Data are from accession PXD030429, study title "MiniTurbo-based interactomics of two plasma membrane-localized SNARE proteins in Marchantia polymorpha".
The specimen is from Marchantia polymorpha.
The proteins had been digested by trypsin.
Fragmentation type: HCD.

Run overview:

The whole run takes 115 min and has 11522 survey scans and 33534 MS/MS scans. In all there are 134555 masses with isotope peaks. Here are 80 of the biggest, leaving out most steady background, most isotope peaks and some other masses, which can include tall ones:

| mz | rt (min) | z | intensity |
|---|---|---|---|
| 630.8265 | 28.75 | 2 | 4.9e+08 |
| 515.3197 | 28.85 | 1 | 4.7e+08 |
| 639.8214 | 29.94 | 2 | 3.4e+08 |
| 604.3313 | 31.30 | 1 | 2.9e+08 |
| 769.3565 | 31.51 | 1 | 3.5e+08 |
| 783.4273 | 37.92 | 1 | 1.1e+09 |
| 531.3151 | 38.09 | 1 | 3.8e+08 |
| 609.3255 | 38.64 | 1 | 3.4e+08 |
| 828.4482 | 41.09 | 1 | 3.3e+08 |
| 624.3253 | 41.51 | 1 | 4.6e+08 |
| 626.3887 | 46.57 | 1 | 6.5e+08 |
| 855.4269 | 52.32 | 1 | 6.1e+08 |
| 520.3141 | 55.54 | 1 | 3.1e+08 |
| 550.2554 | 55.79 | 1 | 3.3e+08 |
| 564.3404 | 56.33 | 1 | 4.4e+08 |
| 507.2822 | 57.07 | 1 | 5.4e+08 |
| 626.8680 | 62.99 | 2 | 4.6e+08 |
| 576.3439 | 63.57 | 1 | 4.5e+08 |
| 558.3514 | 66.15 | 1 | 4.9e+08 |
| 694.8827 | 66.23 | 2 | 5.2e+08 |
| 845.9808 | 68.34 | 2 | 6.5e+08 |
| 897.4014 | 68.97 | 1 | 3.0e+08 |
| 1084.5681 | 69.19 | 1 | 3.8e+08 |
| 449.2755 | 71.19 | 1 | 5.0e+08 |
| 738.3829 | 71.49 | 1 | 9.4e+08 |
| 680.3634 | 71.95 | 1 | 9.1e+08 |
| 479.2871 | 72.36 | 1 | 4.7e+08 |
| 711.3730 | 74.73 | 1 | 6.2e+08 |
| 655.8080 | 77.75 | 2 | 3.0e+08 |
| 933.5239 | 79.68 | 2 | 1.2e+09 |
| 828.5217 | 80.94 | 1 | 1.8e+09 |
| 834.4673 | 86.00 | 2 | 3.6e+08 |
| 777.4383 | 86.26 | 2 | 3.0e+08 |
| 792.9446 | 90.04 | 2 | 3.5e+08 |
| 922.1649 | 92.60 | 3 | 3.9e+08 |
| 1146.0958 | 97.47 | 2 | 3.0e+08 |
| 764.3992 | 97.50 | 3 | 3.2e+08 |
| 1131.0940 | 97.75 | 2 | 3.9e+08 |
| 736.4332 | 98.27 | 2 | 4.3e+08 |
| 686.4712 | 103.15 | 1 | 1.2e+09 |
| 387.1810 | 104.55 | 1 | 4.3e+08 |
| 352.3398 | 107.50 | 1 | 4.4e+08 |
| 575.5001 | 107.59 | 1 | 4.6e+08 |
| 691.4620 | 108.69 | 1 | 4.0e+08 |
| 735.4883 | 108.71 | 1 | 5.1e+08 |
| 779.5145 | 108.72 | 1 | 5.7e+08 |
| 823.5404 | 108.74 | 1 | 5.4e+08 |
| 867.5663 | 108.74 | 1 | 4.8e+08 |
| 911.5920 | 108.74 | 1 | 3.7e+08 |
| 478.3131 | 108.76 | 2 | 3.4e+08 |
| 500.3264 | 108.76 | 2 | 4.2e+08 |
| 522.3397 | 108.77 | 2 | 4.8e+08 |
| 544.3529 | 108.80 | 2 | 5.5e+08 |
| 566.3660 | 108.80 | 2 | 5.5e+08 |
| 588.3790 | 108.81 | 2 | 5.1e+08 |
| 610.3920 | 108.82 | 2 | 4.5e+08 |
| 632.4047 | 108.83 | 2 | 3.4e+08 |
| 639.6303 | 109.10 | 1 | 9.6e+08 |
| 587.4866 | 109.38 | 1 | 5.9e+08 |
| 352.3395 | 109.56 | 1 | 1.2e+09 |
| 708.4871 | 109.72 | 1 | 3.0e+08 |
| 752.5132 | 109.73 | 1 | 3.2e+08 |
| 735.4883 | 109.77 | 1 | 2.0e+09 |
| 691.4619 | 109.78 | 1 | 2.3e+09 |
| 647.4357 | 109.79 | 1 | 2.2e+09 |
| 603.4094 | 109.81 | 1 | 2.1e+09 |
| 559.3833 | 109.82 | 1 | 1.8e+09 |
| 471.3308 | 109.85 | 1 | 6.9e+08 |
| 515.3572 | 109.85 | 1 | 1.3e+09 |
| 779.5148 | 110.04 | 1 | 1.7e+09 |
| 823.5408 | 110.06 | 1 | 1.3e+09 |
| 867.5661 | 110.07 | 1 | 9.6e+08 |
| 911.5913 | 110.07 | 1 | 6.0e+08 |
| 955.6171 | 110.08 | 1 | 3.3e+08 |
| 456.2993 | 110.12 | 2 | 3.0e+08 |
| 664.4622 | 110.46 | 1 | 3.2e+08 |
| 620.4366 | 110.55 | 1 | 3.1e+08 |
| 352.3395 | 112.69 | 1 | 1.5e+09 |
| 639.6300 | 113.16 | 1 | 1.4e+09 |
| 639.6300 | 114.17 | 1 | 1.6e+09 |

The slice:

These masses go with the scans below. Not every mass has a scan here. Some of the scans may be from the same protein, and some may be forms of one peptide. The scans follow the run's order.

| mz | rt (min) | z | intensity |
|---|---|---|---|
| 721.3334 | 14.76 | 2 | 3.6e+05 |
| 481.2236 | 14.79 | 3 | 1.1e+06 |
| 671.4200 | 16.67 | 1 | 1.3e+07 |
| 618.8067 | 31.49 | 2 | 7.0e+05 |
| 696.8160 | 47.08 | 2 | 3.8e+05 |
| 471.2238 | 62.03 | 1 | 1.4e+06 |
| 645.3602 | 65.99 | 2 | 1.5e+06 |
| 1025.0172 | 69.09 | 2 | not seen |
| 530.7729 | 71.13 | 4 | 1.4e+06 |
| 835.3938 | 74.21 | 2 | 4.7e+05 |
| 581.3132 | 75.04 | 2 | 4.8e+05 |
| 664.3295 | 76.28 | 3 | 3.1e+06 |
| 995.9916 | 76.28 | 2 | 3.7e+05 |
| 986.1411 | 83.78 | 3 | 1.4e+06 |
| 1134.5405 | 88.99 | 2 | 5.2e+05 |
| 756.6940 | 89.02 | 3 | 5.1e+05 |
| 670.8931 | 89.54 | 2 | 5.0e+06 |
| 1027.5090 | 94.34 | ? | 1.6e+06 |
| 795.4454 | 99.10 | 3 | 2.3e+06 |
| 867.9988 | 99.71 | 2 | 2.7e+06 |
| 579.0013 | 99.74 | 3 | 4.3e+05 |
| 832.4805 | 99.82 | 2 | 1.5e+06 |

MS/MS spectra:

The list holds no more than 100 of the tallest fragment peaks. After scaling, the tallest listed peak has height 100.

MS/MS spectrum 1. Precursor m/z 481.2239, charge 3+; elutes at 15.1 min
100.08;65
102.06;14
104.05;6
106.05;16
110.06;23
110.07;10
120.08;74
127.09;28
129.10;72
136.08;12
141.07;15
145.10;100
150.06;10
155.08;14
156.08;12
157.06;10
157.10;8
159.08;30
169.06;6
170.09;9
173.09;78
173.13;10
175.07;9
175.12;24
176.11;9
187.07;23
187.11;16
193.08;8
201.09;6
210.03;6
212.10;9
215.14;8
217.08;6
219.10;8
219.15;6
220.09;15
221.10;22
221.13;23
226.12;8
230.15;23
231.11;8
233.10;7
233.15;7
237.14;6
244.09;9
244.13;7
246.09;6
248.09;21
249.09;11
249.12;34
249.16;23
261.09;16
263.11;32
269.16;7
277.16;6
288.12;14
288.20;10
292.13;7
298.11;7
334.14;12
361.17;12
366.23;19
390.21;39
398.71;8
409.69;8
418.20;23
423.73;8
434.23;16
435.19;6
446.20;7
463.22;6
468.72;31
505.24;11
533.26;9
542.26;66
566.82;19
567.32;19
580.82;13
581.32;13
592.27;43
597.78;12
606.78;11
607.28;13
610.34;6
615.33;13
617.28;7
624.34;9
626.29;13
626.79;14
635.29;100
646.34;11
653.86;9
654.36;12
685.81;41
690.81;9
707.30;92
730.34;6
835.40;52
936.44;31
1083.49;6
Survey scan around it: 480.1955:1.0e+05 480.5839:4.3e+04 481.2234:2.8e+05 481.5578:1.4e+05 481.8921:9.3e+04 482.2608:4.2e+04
Top candidate: ATGEFTKDSDNTR
Match confidence: almost certain
From: Coatomer subunit beta (AXG93_369s1130, A0A176VSJ2)
Peaks accounted for: 102.06 immonium E | 120.08 immonium F | 141.07 int. TG-H2O | 145.10 a2 | 155.08 b2-H2O | 159.08 int. TG | 169.06 int. GE-H2O | 173.09 b2 | 175.12 y1 | 187.07 int. GE | 212.10 b3-H2O | 221.13 int. FT-CO | 230.15 int. TK | 231.11 int. FT-H2O | 244.13 int. KD | 249.12 int. FT | 288.12 int. TGE | 334.14 int. GEF | 390.21 y3 | 409.69 y7-NH3++ | 418.20 y7++ | 435.19 int. TGEF | 468.72 y8++ | 505.24 y4 | 533.26 y9-H2O++ | 542.26 y9++ | 592.27 y5 | 597.78 y10-H2O++ | 606.78 y10++ | 607.28 b6 | 626.29 y11-H2O++ | 626.79 y11-H2O++ iso1 | 635.29 y11++ | 685.81 y12++ | 707.30 y6 | 835.40 y7 | 936.44 y8

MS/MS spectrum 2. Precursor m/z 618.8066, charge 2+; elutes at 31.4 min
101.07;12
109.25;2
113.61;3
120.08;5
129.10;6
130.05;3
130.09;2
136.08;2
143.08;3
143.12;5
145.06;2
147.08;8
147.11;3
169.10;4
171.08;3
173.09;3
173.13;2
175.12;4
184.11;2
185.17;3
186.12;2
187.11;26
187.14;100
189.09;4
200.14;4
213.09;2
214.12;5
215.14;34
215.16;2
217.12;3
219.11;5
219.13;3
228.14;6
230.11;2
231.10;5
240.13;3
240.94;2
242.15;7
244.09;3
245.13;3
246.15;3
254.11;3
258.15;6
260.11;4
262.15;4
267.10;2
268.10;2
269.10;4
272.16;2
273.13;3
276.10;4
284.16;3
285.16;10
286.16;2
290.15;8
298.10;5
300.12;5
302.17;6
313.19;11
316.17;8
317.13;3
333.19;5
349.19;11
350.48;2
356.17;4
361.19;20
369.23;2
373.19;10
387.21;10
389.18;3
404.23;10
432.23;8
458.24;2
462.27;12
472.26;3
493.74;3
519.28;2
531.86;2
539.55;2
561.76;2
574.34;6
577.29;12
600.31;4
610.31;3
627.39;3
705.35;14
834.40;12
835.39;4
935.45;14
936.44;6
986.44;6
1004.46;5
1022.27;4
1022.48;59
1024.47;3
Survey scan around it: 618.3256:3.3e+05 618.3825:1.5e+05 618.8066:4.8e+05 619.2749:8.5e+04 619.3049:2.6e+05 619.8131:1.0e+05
Top candidate: TLSTEQDLSSR
Match confidence: almost certain
From: Coatomer subunit beta (AXG93_369s1130, A0A176VSJ2)
Peaks accounted for: 101.07 immonium Q | 171.08 int. ST-H2O | 175.12 y1 | 187.14 a2 | 189.09 int. ST | 215.14 b2 | 231.10 int. TE | 244.09 int. QD | 262.15 y2 | 284.16 b3-H2O | 302.17 b3 | 349.19 y3 | 462.27 y4 | 577.29 y5 | 705.35 y6 | 834.40 y7 | 935.45 y8 | 1004.46 y9-H2O | 1022.48 y9

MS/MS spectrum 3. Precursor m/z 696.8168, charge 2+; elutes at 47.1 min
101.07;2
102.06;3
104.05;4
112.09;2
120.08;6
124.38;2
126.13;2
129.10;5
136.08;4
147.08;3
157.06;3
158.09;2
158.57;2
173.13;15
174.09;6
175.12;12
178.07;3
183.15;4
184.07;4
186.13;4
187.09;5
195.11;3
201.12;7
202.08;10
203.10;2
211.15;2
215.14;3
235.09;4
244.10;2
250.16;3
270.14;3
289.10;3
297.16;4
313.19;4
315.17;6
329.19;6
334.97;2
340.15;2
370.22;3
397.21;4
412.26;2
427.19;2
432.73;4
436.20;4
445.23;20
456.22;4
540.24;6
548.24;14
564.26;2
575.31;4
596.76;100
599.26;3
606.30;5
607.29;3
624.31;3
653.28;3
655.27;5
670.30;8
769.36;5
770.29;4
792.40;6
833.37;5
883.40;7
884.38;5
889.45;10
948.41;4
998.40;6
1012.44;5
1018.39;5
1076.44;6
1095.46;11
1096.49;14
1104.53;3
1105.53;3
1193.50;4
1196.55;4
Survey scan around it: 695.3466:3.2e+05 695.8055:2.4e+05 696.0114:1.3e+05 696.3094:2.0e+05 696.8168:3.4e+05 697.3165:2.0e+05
Top candidate: TVPPIDDDSYDR
Match confidence: almost certain
From: Coatomer subunit beta (AXG93_369s1130, A0A176VSJ2)
Peaks accounted for: 112.09 immonium R-NH3 | 136.08 immonium Y | 158.09 y1-NH3 | 173.13 a2 | 175.12 y1 | 183.15 int. PI-CO | 195.11 int. PP | 201.12 b2 | 211.15 int. PI | 540.24 y4 | 548.24 y9++ | 596.76 y10++ | 653.28 int. PPIDDD | 655.27 y5 | 770.29 y6 | 998.40 y8 | 1095.46 y9

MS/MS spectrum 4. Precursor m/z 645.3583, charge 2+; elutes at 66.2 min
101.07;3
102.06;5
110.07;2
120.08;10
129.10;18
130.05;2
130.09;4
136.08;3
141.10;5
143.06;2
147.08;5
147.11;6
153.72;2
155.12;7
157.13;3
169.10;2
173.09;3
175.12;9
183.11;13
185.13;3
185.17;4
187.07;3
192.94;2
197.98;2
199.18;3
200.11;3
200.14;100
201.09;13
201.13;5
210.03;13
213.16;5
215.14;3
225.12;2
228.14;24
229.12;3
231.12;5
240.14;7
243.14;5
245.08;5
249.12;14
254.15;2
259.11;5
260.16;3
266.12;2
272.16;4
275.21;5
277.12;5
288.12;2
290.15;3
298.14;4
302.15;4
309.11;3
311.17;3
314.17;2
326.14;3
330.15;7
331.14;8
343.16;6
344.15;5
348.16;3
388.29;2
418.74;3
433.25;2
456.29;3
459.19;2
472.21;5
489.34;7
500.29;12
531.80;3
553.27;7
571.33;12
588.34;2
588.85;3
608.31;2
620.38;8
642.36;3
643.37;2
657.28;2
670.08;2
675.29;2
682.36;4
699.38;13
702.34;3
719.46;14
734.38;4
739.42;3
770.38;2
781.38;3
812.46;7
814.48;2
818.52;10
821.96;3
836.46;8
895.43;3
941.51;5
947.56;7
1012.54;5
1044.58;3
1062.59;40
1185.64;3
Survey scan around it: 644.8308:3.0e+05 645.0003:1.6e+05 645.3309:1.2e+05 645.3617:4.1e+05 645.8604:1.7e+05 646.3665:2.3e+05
Top candidate: NIDEVVMTLKK
Match confidence: almost certain
From: Coatomer subunit beta (AXG93_369s1130, A0A176VSJ2)
Peaks accounted for: 102.06 immonium E | 129.10 y1-H2O | 130.09 y1-NH3 | 147.11 y1 | 200.14 a2 | 201.13 int. ID-CO | 215.14 int. TL | 228.14 b2 | 229.12 int. ID | 231.12 int. VM | 245.08 int. DE | 275.21 y2 | 326.14 b3-NH3 | 343.16 b3 | 344.15 int. DEV | 388.29 y3 | 472.21 b4 | 489.34 y4 | 531.80 y9++ | 588.34 y10++ | 588.85 y10++ iso1 | 620.38 y5 | 719.46 y6 | 818.52 y7 | 947.56 y8 | 1044.58 y9-H2O | 1062.59 y9

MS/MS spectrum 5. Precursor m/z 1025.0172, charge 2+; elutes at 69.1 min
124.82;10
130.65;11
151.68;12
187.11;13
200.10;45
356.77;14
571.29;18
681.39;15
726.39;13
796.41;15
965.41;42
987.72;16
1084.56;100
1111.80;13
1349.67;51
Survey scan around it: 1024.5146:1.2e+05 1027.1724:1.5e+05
Top candidate: AQVSNAQPDDLIDFHHLK isolated at M+1
Match confidence: highly likely
From: Coatomer subunit beta (AXG93_369s1130, A0A176VSJ2)
Peaks accounted for: 200.10 b2 | 571.29 b6 | 681.39 y5 | 796.41 y6 | 1349.67 y11

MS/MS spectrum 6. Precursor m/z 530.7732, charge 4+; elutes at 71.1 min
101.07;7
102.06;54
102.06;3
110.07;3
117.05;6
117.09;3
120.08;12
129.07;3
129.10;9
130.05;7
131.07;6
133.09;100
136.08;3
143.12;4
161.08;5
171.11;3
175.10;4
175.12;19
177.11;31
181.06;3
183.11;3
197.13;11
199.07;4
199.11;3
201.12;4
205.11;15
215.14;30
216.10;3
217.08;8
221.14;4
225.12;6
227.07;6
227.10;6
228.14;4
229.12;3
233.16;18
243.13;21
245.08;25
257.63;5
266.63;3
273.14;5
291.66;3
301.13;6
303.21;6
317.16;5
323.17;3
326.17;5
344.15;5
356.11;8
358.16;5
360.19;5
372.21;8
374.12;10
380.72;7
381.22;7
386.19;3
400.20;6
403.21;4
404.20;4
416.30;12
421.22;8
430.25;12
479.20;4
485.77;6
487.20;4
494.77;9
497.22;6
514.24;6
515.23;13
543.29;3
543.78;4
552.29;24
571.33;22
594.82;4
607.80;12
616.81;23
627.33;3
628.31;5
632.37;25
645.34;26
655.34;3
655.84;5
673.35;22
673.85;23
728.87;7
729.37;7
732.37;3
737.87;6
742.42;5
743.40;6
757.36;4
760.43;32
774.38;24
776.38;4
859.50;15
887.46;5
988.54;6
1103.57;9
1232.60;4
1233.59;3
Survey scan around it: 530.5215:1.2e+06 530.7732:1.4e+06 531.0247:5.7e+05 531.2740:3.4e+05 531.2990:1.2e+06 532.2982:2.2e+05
Top candidate: KGMSQLELEDEVQTDLKR isolated at M+1
Match confidence: almost certain
From: Coatomer subunit beta (AXG93_369s1130, A0A176VSJ2)
Peaks accounted for: 101.07 immonium Q | 102.06 immonium E | 175.12 y1 | 199.07 int. TD-H2O | 201.12 int. EV-CO | 215.14 int. LE-CO | 216.10 int. SQ | 217.08 int. TD | 225.12 int. LE-H2O | 227.07 int. ED-H2O | 228.14 int. VQ | 229.12 int. EV | 243.13 int. LE | 245.08 int. ED | 257.63 b5-H2O++ | 266.63 b5++ | 303.21 y2 | 317.16 b3 | 323.17 b6++ | 344.15 int. DEV | 356.11 int. EDE-H2O | 358.16 int. LED | 372.21 y6-NH3++ | 374.12 int. EDE | 380.72 y6++ | 381.22 y6++ iso1 | 386.19 b4-H2O | 404.20 b4 | 416.30 y3 | 430.25 y7++ | 485.77 y8-H2O++ | 487.20 int. ELED | 494.77 y8++ | 514.24 b5-H2O | 515.23 b5-NH3 | 543.78 y9-NH3++ | 552.29 y9++ | 607.80 y10-H2O++ | 616.81 y10++ | 627.33 b6-H2O | 628.31 b6-NH3 | 632.37 y5 | 645.34 b6 | 673.35 y11++ | 673.85 y11++ iso1 | 728.87 y12-H2O++ | 729.37 y12-NH3++ | 737.87 y12++ | 742.42 y6-H2O | 743.40 y6-NH3 | 757.36 b7-NH3 | 760.43 y6 | 774.38 b7 | 859.50 y7 | 887.46 b8 | 988.54 y8 | 1103.57 y9 | 1232.60 y10

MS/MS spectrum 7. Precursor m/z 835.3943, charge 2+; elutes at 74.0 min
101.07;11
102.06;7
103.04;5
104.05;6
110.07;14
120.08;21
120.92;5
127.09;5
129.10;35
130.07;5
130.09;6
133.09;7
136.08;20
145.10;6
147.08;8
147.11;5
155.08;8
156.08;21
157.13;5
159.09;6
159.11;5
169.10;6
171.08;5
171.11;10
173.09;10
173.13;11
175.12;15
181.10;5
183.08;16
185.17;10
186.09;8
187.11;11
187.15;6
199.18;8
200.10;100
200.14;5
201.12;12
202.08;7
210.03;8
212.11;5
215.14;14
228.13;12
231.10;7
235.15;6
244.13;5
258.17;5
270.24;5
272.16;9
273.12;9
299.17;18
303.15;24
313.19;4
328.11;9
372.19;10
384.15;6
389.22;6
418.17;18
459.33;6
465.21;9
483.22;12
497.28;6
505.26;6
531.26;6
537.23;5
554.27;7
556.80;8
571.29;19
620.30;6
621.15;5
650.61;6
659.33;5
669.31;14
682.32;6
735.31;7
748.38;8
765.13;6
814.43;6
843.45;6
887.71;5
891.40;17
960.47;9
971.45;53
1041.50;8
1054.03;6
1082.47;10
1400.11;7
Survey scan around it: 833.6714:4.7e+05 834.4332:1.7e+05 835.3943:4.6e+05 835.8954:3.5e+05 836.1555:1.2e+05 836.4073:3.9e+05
Top candidate: AQVSNAQPDDLIDFH
Match confidence: almost certain
From: Coatomer subunit beta (AXG93_369s1130, A0A176VSJ2)
Peaks accounted for: 101.07 immonium Q | 110.07 immonium H | 120.08 immonium F | 156.08 y1 | 183.08 b2-NH3 | 200.10 b2 | 273.12 int. SNA | 299.17 b3 | 303.15 y2 | 328.11 int. PDD | 372.19 int. VSNA | 418.17 y3 | 483.22 b5-NH3 | 531.26 y4 | 554.27 b6-NH3 | 571.29 b6 | 669.31 int. PDDLID | 682.32 b7-NH3 | 971.45 y8 | 1082.47 y9-NH3

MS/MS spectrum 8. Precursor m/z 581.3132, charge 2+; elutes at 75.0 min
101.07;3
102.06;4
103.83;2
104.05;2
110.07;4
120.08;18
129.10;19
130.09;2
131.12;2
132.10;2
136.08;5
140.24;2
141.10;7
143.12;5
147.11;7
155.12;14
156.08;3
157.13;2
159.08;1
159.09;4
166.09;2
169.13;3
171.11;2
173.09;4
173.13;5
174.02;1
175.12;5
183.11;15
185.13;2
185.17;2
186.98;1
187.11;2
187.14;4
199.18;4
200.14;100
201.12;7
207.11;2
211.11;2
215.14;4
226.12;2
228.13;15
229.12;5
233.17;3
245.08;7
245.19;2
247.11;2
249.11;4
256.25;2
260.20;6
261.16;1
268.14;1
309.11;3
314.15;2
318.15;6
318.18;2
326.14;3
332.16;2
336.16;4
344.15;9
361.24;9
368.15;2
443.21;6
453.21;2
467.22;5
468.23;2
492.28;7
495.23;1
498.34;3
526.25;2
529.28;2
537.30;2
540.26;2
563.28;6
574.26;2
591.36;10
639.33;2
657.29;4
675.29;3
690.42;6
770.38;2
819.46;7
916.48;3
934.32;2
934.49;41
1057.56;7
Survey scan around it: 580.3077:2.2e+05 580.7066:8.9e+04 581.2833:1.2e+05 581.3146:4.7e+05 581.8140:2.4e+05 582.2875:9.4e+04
Relative to scan 4, this peptide measures about 128.09 Da lighter. Recurring here: scan 4's b2 and y1. Shifted by that mass: that scan's y3 to 260.20 (y2 here), y4 to 361.24 (y3 here), y5 to 492.28 (y4 here), y6 to 591.36 (y5 here), y7 to 690.42 (y6 here).
Top candidate: NIDEVVMTLK
Match confidence: almost certain
From: Coatomer subunit beta (AXG93_369s1130, A0A176VSJ2)
Peaks accounted for: 102.06 immonium E | 104.05 immonium M | 129.10 y1-H2O | 130.09 y1-NH3 | 147.11 y1 | 187.14 int. TL-CO | 200.14 a2 | 201.12 int. ID-CO | 211.11 b2-NH3 | 215.14 int. TL | 228.13 b2 | 229.12 int. ID | 245.08 int. DE | 260.20 y2 | 314.15 int. VMT-H2O | 326.14 b3-NH3 | 332.16 int. VMT | 344.15 int. DEV | 361.24 y3 | 443.21 int. DEVV | 492.28 y4 | 591.36 y5 | 690.42 y6 | 819.46 y7 | 916.48 y8-H2O | 934.49 y8

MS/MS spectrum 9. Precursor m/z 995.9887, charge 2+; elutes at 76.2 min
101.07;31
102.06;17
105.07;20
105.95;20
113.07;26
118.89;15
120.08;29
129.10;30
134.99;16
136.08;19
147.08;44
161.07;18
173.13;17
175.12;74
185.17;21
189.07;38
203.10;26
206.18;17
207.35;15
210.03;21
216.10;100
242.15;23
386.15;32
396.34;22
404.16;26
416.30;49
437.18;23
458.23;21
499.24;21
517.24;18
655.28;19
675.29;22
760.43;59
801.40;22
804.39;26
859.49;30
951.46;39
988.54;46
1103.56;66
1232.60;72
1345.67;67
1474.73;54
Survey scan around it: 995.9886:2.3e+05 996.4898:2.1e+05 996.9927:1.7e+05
Top candidate: GMSQLELEDEVQTDLKR
Match confidence: almost certain
From: Coatomer subunit beta (AXG93_369s1130, A0A176VSJ2)
Peaks accounted for: 101.07 immonium Q | 102.06 immonium E | 161.07 a2 | 175.12 y1 | 189.07 b2 | 216.10 int. SQ | 386.15 b4-H2O | 404.16 b4 | 416.30 y3 | 499.24 b5-H2O | 517.24 b5 | 760.43 y6 | 859.49 y7 | 988.54 y8 | 1103.56 y9 | 1232.60 y10 | 1345.67 y11 | 1474.73 y12

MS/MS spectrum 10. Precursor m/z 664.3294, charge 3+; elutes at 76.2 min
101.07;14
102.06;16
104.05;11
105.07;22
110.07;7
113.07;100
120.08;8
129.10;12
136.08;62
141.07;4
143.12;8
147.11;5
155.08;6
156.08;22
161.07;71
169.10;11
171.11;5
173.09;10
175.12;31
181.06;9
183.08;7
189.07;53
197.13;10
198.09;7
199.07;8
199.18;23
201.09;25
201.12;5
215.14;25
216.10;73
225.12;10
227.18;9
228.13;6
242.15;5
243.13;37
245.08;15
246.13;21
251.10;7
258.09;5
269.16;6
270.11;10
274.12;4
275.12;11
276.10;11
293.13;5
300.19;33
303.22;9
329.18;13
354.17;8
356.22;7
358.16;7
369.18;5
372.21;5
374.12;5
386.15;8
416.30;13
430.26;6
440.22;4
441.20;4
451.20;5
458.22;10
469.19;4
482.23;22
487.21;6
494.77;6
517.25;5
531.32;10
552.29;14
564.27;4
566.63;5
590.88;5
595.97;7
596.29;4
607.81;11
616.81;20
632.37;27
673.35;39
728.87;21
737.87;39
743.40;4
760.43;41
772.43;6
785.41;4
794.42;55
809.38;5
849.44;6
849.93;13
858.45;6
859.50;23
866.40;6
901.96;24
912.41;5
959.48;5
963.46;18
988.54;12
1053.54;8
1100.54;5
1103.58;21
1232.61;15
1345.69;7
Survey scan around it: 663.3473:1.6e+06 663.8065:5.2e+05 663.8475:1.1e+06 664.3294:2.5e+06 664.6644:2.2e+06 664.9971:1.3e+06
The same neutral mass as scan 9, at another charge and at about the same time. Recurring here: that scan's y1, y3, y6, y7, y8, y9, y10 and y11.
Top candidate: GMSQLELEDEVQTDLKR
Match confidence: almost certain
From: Coatomer subunit beta (AXG93_369s1130, A0A176VSJ2)
Peaks accounted for: 101.07 immonium Q | 102.06 immonium E | 104.05 immonium M | 161.07 a2 | 175.12 y1 | 189.07 b2 | 198.09 int. SQ-H2O | 215.14 int. LE-CO | 216.10 int. SQ | 225.12 int. LE-H2O | 228.13 int. VQ | 242.15 int. QL | 243.13 int. LE | 245.08 int. ED | 258.09 b3-H2O | 276.10 b3 | 303.22 y2 | 329.18 int. SQL | 356.22 int. LEL | 358.16 int. LED | 372.21 y6-NH3++ | 374.12 int. EDE | 386.15 b4-H2O | 416.30 y3 | 458.22 int. SQLE | 487.21 int. ELED | 494.77 y8++ | 517.25 b5 | 531.32 y4 | 552.29 y9++ | 607.81 y10-H2O++ | 616.81 y10++ | 632.37 y5 | 673.35 y11++ | 728.87 y12-H2O++ | 737.87 y12++ | 743.40 y6-NH3 | 760.43 y6 | 785.41 y13-H2O++ | 794.42 y13++ | 849.44 y14-H2O++ | 849.93 y14-NH3++ | 858.45 y14++ | 859.50 y7 | 901.96 y15++ | 988.54 y8 | 1103.58 y9 | 1232.61 y10 | 1345.69 y11

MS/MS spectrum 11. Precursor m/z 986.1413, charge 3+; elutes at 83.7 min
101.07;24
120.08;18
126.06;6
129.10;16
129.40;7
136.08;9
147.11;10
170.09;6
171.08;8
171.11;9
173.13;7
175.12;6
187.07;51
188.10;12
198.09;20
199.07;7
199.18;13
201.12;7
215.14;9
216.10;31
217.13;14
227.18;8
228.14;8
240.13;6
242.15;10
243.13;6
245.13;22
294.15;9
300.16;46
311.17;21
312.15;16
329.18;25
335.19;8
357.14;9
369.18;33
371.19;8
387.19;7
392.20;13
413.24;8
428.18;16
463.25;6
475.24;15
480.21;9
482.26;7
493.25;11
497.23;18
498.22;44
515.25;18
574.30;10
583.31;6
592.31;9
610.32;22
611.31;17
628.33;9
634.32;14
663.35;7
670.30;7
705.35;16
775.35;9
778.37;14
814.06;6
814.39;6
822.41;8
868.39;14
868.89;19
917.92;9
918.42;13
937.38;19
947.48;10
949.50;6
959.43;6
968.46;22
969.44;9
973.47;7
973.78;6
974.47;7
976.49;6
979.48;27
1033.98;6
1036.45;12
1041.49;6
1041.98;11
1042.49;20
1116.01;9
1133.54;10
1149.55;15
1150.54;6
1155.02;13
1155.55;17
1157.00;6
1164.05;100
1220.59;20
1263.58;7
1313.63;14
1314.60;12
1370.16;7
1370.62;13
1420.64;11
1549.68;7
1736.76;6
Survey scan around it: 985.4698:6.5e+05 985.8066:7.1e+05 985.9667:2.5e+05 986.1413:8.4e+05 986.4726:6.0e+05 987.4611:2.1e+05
Top candidate: QSLGELPFFTVADEGTEGEGGKAGNQSTK isolated at M+2
Match confidence: almost certain
From: Coatomer subunit beta (AXG93_369s1130, A0A176VSJ2)
Peaks accounted for: 101.07 a1 | 120.08 immonium F | 129.10 y1-H2O | 147.11 y1 | 171.11 int. LG | 173.13 int. SL-CO | 187.07 int. GE | 188.10 a2 | 198.09 b2-H2O | 199.07 b2-NH3 | 201.12 int. SL | 215.14 int. EL-CO | 216.10 b2 | 217.13 int. PF-CO | 243.13 int. EL | 245.13 int. PF | 300.16 int. LGE | 311.17 b3-H2O | 312.15 b3-NH3 | 329.18 b3 | 335.19 y3 | 369.18 b4-NH3 | 387.19 int. SLGE | 392.20 int. PFF | 413.24 int. LGEL | 463.25 y4 | 493.25 int. PFFT | 497.23 b5-H2O | 498.22 b5-NH3 | 515.25 b5 | 592.31 int. PFFTV | 610.32 b6-H2O | 611.31 b6-NH3 | 628.33 b6 | 634.32 y6 | 663.35 int. PFFTVA | 705.35 y7 | 775.35 y16++ | 868.39 y18++ | 868.89 y18++ iso1 | 917.92 y19++ | 918.42 y19++ iso1 | 947.48 y10 | 959.43 y20-H2O++ | 968.46 y20++ | 979.48 precursor-H2O+++ | 1041.98 y21++ | 1042.49 y21++ iso1 | 1133.54 y12 | 1155.02 y23-H2O++ | 1155.55 y23-NH3++ | 1164.05 y23++ | 1220.59 y24++ | 1313.63 y26++ | 1370.16 y27++ | 1549.68 y16

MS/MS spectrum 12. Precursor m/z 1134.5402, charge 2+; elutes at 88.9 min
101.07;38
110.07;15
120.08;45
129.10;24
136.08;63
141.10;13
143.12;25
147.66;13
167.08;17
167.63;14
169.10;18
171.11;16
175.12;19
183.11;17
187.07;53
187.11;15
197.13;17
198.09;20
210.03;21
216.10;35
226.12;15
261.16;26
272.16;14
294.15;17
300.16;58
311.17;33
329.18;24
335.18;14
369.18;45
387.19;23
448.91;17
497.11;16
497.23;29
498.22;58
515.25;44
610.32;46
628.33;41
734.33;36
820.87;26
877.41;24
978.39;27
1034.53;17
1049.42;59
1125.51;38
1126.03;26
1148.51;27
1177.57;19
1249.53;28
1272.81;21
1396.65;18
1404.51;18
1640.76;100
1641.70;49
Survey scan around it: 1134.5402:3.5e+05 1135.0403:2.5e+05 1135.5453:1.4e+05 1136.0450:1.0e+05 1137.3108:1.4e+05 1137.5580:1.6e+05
Top candidate: QSLGELPFFTVADEGTEGEGGK
Match confidence: highly likely
From: Coatomer subunit beta (AXG93_369s1130, A0A176VSJ2)
Peaks accounted for: 101.07 a1 | 120.08 immonium F | 129.10 y1-H2O | 143.12 int. LG-CO | 171.11 int. LG | 187.07 int. GE | 187.11 y2-NH3 | 198.09 b2-H2O | 216.10 b2 | 261.16 y3 | 272.16 int. TVA | 300.16 int. LGE | 311.17 b3-H2O | 329.18 b3 | 369.18 b4-NH3 | 387.19 int. SLGE | 497.23 b5-H2O | 498.22 b5-NH3 | 515.25 b5 | 610.32 b6-H2O | 628.33 b6 | 734.33 y8 | 820.87 y16++ | 877.41 y17++ | 978.39 y10 | 1049.42 y11 | 1125.51 precursor-H2O++ | 1126.03 precursor-NH3++ | 1148.51 y12 | 1396.65 y14 | 1640.76 y16

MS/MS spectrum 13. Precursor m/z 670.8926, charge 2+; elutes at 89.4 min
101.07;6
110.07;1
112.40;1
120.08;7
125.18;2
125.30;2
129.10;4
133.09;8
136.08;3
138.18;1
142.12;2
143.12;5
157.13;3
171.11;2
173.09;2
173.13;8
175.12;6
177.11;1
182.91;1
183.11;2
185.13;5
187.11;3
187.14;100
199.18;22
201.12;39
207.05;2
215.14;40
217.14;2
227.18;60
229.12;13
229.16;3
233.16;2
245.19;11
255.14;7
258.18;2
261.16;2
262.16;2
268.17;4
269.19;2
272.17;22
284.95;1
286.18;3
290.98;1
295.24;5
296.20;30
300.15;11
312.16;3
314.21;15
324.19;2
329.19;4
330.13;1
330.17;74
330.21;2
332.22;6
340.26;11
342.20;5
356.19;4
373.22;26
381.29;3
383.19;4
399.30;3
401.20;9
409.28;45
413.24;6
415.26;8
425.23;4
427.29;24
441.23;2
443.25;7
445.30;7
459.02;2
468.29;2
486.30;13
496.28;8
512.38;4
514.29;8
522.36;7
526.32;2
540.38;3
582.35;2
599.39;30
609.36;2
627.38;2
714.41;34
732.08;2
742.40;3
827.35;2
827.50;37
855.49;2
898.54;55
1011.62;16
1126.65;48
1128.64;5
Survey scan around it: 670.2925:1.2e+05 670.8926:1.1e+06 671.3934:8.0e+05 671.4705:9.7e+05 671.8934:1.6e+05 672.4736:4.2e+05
Top candidate: TLDIALDLITPR
Match confidence: almost certain
From: Coatomer subunit beta (AXG93_369s1130, A0A176VSJ2)
Peaks accounted for: 157.13 int. IA-CO | 175.12 y1 | 185.13 int. IA | 187.14 a2 | 199.18 int. LI-CO | 201.12 int. LD-CO | 215.14 b2 | 227.18 int. LI | 229.12 int. LD | 255.14 y2-NH3 | 272.17 y2 | 300.15 int. DIA | 312.16 b3-H2O | 330.17 b3 | 342.20 int. LDI | 373.22 y3 | 413.24 int. LDIA | 415.26 a4 | 425.23 b4-H2O | 443.25 b4 | 486.30 y4 | 496.28 b5-H2O | 514.29 b5 | 599.39 y5 | 609.36 b6-H2O | 627.38 b6 | 714.41 y6 | 742.40 b7 | 827.50 y7 | 898.54 y8 | 1011.62 y9 | 1126.65 y10

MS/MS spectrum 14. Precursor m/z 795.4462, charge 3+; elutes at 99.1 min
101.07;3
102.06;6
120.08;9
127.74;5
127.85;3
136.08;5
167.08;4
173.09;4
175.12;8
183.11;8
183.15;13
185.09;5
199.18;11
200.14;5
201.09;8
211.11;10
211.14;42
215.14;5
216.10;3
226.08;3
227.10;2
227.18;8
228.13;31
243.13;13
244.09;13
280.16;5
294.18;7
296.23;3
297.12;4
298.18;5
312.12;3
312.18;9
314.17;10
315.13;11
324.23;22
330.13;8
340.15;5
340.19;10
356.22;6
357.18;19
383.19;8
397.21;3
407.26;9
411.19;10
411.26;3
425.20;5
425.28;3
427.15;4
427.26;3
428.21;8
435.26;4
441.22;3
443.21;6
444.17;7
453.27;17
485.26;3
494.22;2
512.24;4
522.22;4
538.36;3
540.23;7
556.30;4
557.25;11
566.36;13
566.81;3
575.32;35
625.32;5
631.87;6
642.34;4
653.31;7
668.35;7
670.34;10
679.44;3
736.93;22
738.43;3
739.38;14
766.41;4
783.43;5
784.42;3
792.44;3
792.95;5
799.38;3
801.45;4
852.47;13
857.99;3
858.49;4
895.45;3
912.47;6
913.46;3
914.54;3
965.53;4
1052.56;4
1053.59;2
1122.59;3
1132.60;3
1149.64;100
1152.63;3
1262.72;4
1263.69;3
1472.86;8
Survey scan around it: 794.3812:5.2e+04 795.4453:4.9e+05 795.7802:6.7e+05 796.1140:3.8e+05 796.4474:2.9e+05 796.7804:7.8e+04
Top candidate: LNEAELIEPLIPSILANLEHR
Match confidence: almost certain
From: Coatomer subunit beta (AXG93_369s1130, A0A176VSJ2)
Peaks accounted for: 102.06 immonium E | 167.08 int. PS-H2O | 173.09 int. EA-CO | 175.12 y1 | 183.15 int. PL-CO | 185.09 int. PS | 199.18 int. LI-CO | 200.14 a2 | 201.09 int. EA | 211.11 b2-NH3 | 211.14 int. PL | 215.14 int. EL-CO | 216.10 int. NE-CO | 226.08 int. NE-H2O | 227.10 int. EP | 227.18 int. LI | 228.13 b2 | 243.13 int. EL | 244.09 int. NE | 280.16 int. IPS-H2O | 297.12 int. NEA-H2O | 298.18 int. IPS | 312.12 int. EAE-H2O | 312.18 y2 | 314.17 int. AEL | 315.13 int. NEA | 324.23 int. PLI | 330.13 int. EAE | 340.15 b3-NH3 | 340.19 int. IEP | 356.22 int. ELI | 357.18 b3 | 411.19 b4-NH3 | 411.26 int. LIPS | 427.26 int. AELI | 428.21 b4 | 441.22 y3 | 443.21 int. EAEL | 453.27 int. LIEP | 485.26 int. ELIE | 540.23 b5-NH3 | 557.25 b5 | 566.81 y10-NH3++ | 575.32 y10++ | 631.87 y11++ | 653.31 b6-NH3 | 668.35 y5 | 670.34 b6 | 736.93 y13++ | 739.38 y6 | 792.44 y14-H2O++ | 792.95 y14-H2O++ iso1 | 801.45 y14++ | 852.47 y7 | 857.99 y15++ | 858.49 y15++ iso1 | 895.45 b8-NH3 | 912.47 b8 | 914.54 y16++ | 1132.60 y10-NH3 | 1149.64 y10 | 1262.72 y11 | 1472.86 y13

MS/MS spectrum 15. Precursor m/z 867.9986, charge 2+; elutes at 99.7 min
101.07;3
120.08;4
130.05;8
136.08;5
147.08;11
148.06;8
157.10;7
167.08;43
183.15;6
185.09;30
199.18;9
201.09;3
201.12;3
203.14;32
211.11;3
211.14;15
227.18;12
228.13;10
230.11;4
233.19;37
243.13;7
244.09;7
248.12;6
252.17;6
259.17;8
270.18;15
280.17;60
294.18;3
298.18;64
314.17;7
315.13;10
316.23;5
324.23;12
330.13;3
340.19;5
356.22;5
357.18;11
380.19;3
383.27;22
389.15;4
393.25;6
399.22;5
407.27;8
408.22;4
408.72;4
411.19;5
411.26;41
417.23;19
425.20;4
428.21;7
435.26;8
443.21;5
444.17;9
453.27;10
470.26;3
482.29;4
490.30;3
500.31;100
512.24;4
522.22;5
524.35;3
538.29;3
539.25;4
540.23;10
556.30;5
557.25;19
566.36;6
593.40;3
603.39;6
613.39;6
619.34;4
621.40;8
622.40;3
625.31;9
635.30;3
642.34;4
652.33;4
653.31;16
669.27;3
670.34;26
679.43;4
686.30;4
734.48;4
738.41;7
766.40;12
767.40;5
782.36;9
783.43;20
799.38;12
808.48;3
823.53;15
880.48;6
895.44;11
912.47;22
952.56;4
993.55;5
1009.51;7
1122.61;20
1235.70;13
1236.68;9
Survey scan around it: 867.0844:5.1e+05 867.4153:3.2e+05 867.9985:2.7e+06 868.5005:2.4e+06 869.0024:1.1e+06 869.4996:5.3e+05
Relative to scan 14, the neutral mass is about 649.33 Da lighter. Shared peaks include scan 14's b2, b3, b4, b5, b6 and b8. Moved by the same mass: scan 14's y7 to 203.14 (y2 here), y10 to 500.31 (y5 here), y11 to 613.39 (y6 here), y13 to 823.53 (y8 here).
Top candidate: LNEAELIEPLIPSILA
Match confidence: almost certain
From: Coatomer subunit beta (AXG93_369s1130, A0A176VSJ2)
Peaks accounted for: 203.14 y2 | 211.11 b2-NH3 | 228.13 b2 | 280.17 int. IPS-H2O | 298.18 int. IPS | 314.17 int. AEL | 315.13 int. NEA | 316.23 y3 | 324.23 int. PLI | 330.13 int. EAE | 340.19 int. IEP | 356.22 int. ELI | 357.18 b3 | 411.19 b4-NH3 | 411.26 int. LIPS | 428.21 b4 | 443.21 int. EAEL | 444.17 int. NEAE | 453.27 int. LIEP | 482.29 y5-H2O | 500.31 y5 | 539.25 b5-H2O | 540.23 b5-NH3 | 557.25 b5 | 613.39 y6 | 621.40 int. PLIPSI | 642.34 a6 | 652.33 b6-H2O | 653.31 b6-NH3 | 670.34 b6 | 766.40 b7-NH3 | 783.43 b7 | 823.53 y8 | 895.44 b8-NH3 | 912.47 b8 | 952.56 y9 | 1009.51 b9 | 1122.61 b10 | 1235.70 b11

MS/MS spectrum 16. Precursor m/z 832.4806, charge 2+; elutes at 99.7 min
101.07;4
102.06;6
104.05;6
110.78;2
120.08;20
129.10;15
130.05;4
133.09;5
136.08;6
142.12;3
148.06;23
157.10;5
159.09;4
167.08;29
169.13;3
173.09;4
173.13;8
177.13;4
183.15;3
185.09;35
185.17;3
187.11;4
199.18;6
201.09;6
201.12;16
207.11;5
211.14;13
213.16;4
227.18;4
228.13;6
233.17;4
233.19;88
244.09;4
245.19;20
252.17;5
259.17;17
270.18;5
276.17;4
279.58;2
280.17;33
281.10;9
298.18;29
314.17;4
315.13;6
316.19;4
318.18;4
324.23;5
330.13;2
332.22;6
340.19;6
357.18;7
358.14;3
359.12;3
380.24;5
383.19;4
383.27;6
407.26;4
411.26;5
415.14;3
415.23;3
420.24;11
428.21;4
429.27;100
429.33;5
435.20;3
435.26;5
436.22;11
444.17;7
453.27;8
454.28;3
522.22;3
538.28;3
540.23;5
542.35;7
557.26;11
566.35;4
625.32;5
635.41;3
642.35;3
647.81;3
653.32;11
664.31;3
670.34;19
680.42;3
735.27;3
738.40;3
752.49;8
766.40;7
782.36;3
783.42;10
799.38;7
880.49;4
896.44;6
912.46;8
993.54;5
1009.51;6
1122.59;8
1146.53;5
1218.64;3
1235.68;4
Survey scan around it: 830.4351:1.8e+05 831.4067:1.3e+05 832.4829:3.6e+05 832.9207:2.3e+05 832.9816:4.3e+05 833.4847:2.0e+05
Compared with scan 15, the neutral mass is about 71.04 Da lighter. Recurring here: that scan's b4, b5, b6, b7, b8, b9, b10 and b11. Shifted by that mass: that scan's y3 to 245.19 (y2 here), y5 to 429.27 (y4 here), y6 to 542.35 (y5 here), y8 to 752.49 (y7 here).
Top candidate: LNEAELIEPLIPSIL
Match confidence: almost certain
From: Coatomer subunit beta (AXG93_369s1130, A0A176VSJ2)
Peaks accounted for: 102.06 immonium E | 227.18 y2-H2O | 228.13 b2 | 245.19 y2 | 280.17 int. IPS-H2O | 298.18 int. IPS | 315.13 int. NEA | 324.23 int. PLI | 330.13 int. EAE | 332.22 y3 | 340.19 int. IEP | 357.18 b3 | 411.26 y4-H2O | 428.21 b4 | 429.27 y4 | 444.17 int. NEAE | 453.27 int. LIEP | 540.23 b5-NH3 | 542.35 y5 | 557.26 b5 | 642.35 a6 | 653.32 b6-NH3 | 670.34 b6 | 752.49 y7 | 766.40 b7-NH3 | 783.42 b7 | 912.46 b8 | 1009.51 b9 | 1122.59 b10 | 1218.64 b11-NH3 | 1235.68 b11

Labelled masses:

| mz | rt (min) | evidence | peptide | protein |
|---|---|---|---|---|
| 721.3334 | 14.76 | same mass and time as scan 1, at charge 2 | ATGEFTKDSDNTR | Coatomer subunit beta (A0A176VSJ2) |
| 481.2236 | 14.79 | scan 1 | ATGEFTKDSDNTR | Coatomer subunit beta (A0A176VSJ2) |
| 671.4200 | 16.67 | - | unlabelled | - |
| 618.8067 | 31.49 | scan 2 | TLSTEQDLSSR | Coatomer subunit beta (A0A176VSJ2) |
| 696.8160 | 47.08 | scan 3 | TVPPIDDDSYDR | Coatomer subunit beta (A0A176VSJ2) |
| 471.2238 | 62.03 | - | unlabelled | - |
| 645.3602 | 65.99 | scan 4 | NIDEVVMTLKK | Coatomer subunit beta (A0A176VSJ2) |
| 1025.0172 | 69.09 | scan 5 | AQVSNAQPDDLIDFHHLK isolated at M+1 | Coatomer subunit beta (A0A176VSJ2) |
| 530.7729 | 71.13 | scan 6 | KGMSQLELEDEVQTDLKR isolated at M+1 | Coatomer subunit beta (A0A176VSJ2) |
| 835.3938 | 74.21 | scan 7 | AQVSNAQPDDLIDFH | Coatomer subunit beta (A0A176VSJ2) |
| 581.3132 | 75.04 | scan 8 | NIDEVVMTLK | Coatomer subunit beta (A0A176VSJ2) |
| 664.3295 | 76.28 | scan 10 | GMSQLELEDEVQTDLKR | Coatomer subunit beta (A0A176VSJ2) |
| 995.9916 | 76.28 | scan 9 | GMSQLELEDEVQTDLKR | Coatomer subunit beta (A0A176VSJ2) |
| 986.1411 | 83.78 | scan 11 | QSLGELPFFTVADEGTEGEGGKAGNQSTK isolated at M+2 | Coatomer subunit beta (A0A176VSJ2) |
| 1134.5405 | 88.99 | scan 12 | QSLGELPFFTVADEGTEGEGGK | Coatomer subunit beta (A0A176VSJ2) |
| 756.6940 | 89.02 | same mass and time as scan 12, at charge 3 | QSLGELPFFTVADEGTEGEGGK | Coatomer subunit beta (A0A176VSJ2) |
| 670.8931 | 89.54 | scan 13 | TLDIALDLITPR | Coatomer subunit beta (A0A176VSJ2) |
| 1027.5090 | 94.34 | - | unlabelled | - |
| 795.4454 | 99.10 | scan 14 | LNEAELIEPLIPSILANLEHR | Coatomer subunit beta (A0A176VSJ2) |
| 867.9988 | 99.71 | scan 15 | LNEAELIEPLIPSILA | Coatomer subunit beta (A0A176VSJ2) |
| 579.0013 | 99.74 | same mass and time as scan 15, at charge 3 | LNEAELIEPLIPSILA | Coatomer subunit beta (A0A176VSJ2) |
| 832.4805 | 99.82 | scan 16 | LNEAELIEPLIPSIL | Coatomer subunit beta (A0A176VSJ2) |

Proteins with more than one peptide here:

- Scans 1, 2, 3, 4, 5, 6, 7, 8, 9, 10, 11, 12, 13, 14, 15 and 16: 15 peptides of Coatomer subunit beta (AXG93_369s1130, A0A176VSJ2). These scans cover residues 123-143, 178-188, 336-358, 476-504, 612-623, 669-686 and 689-719 of its 953 residues.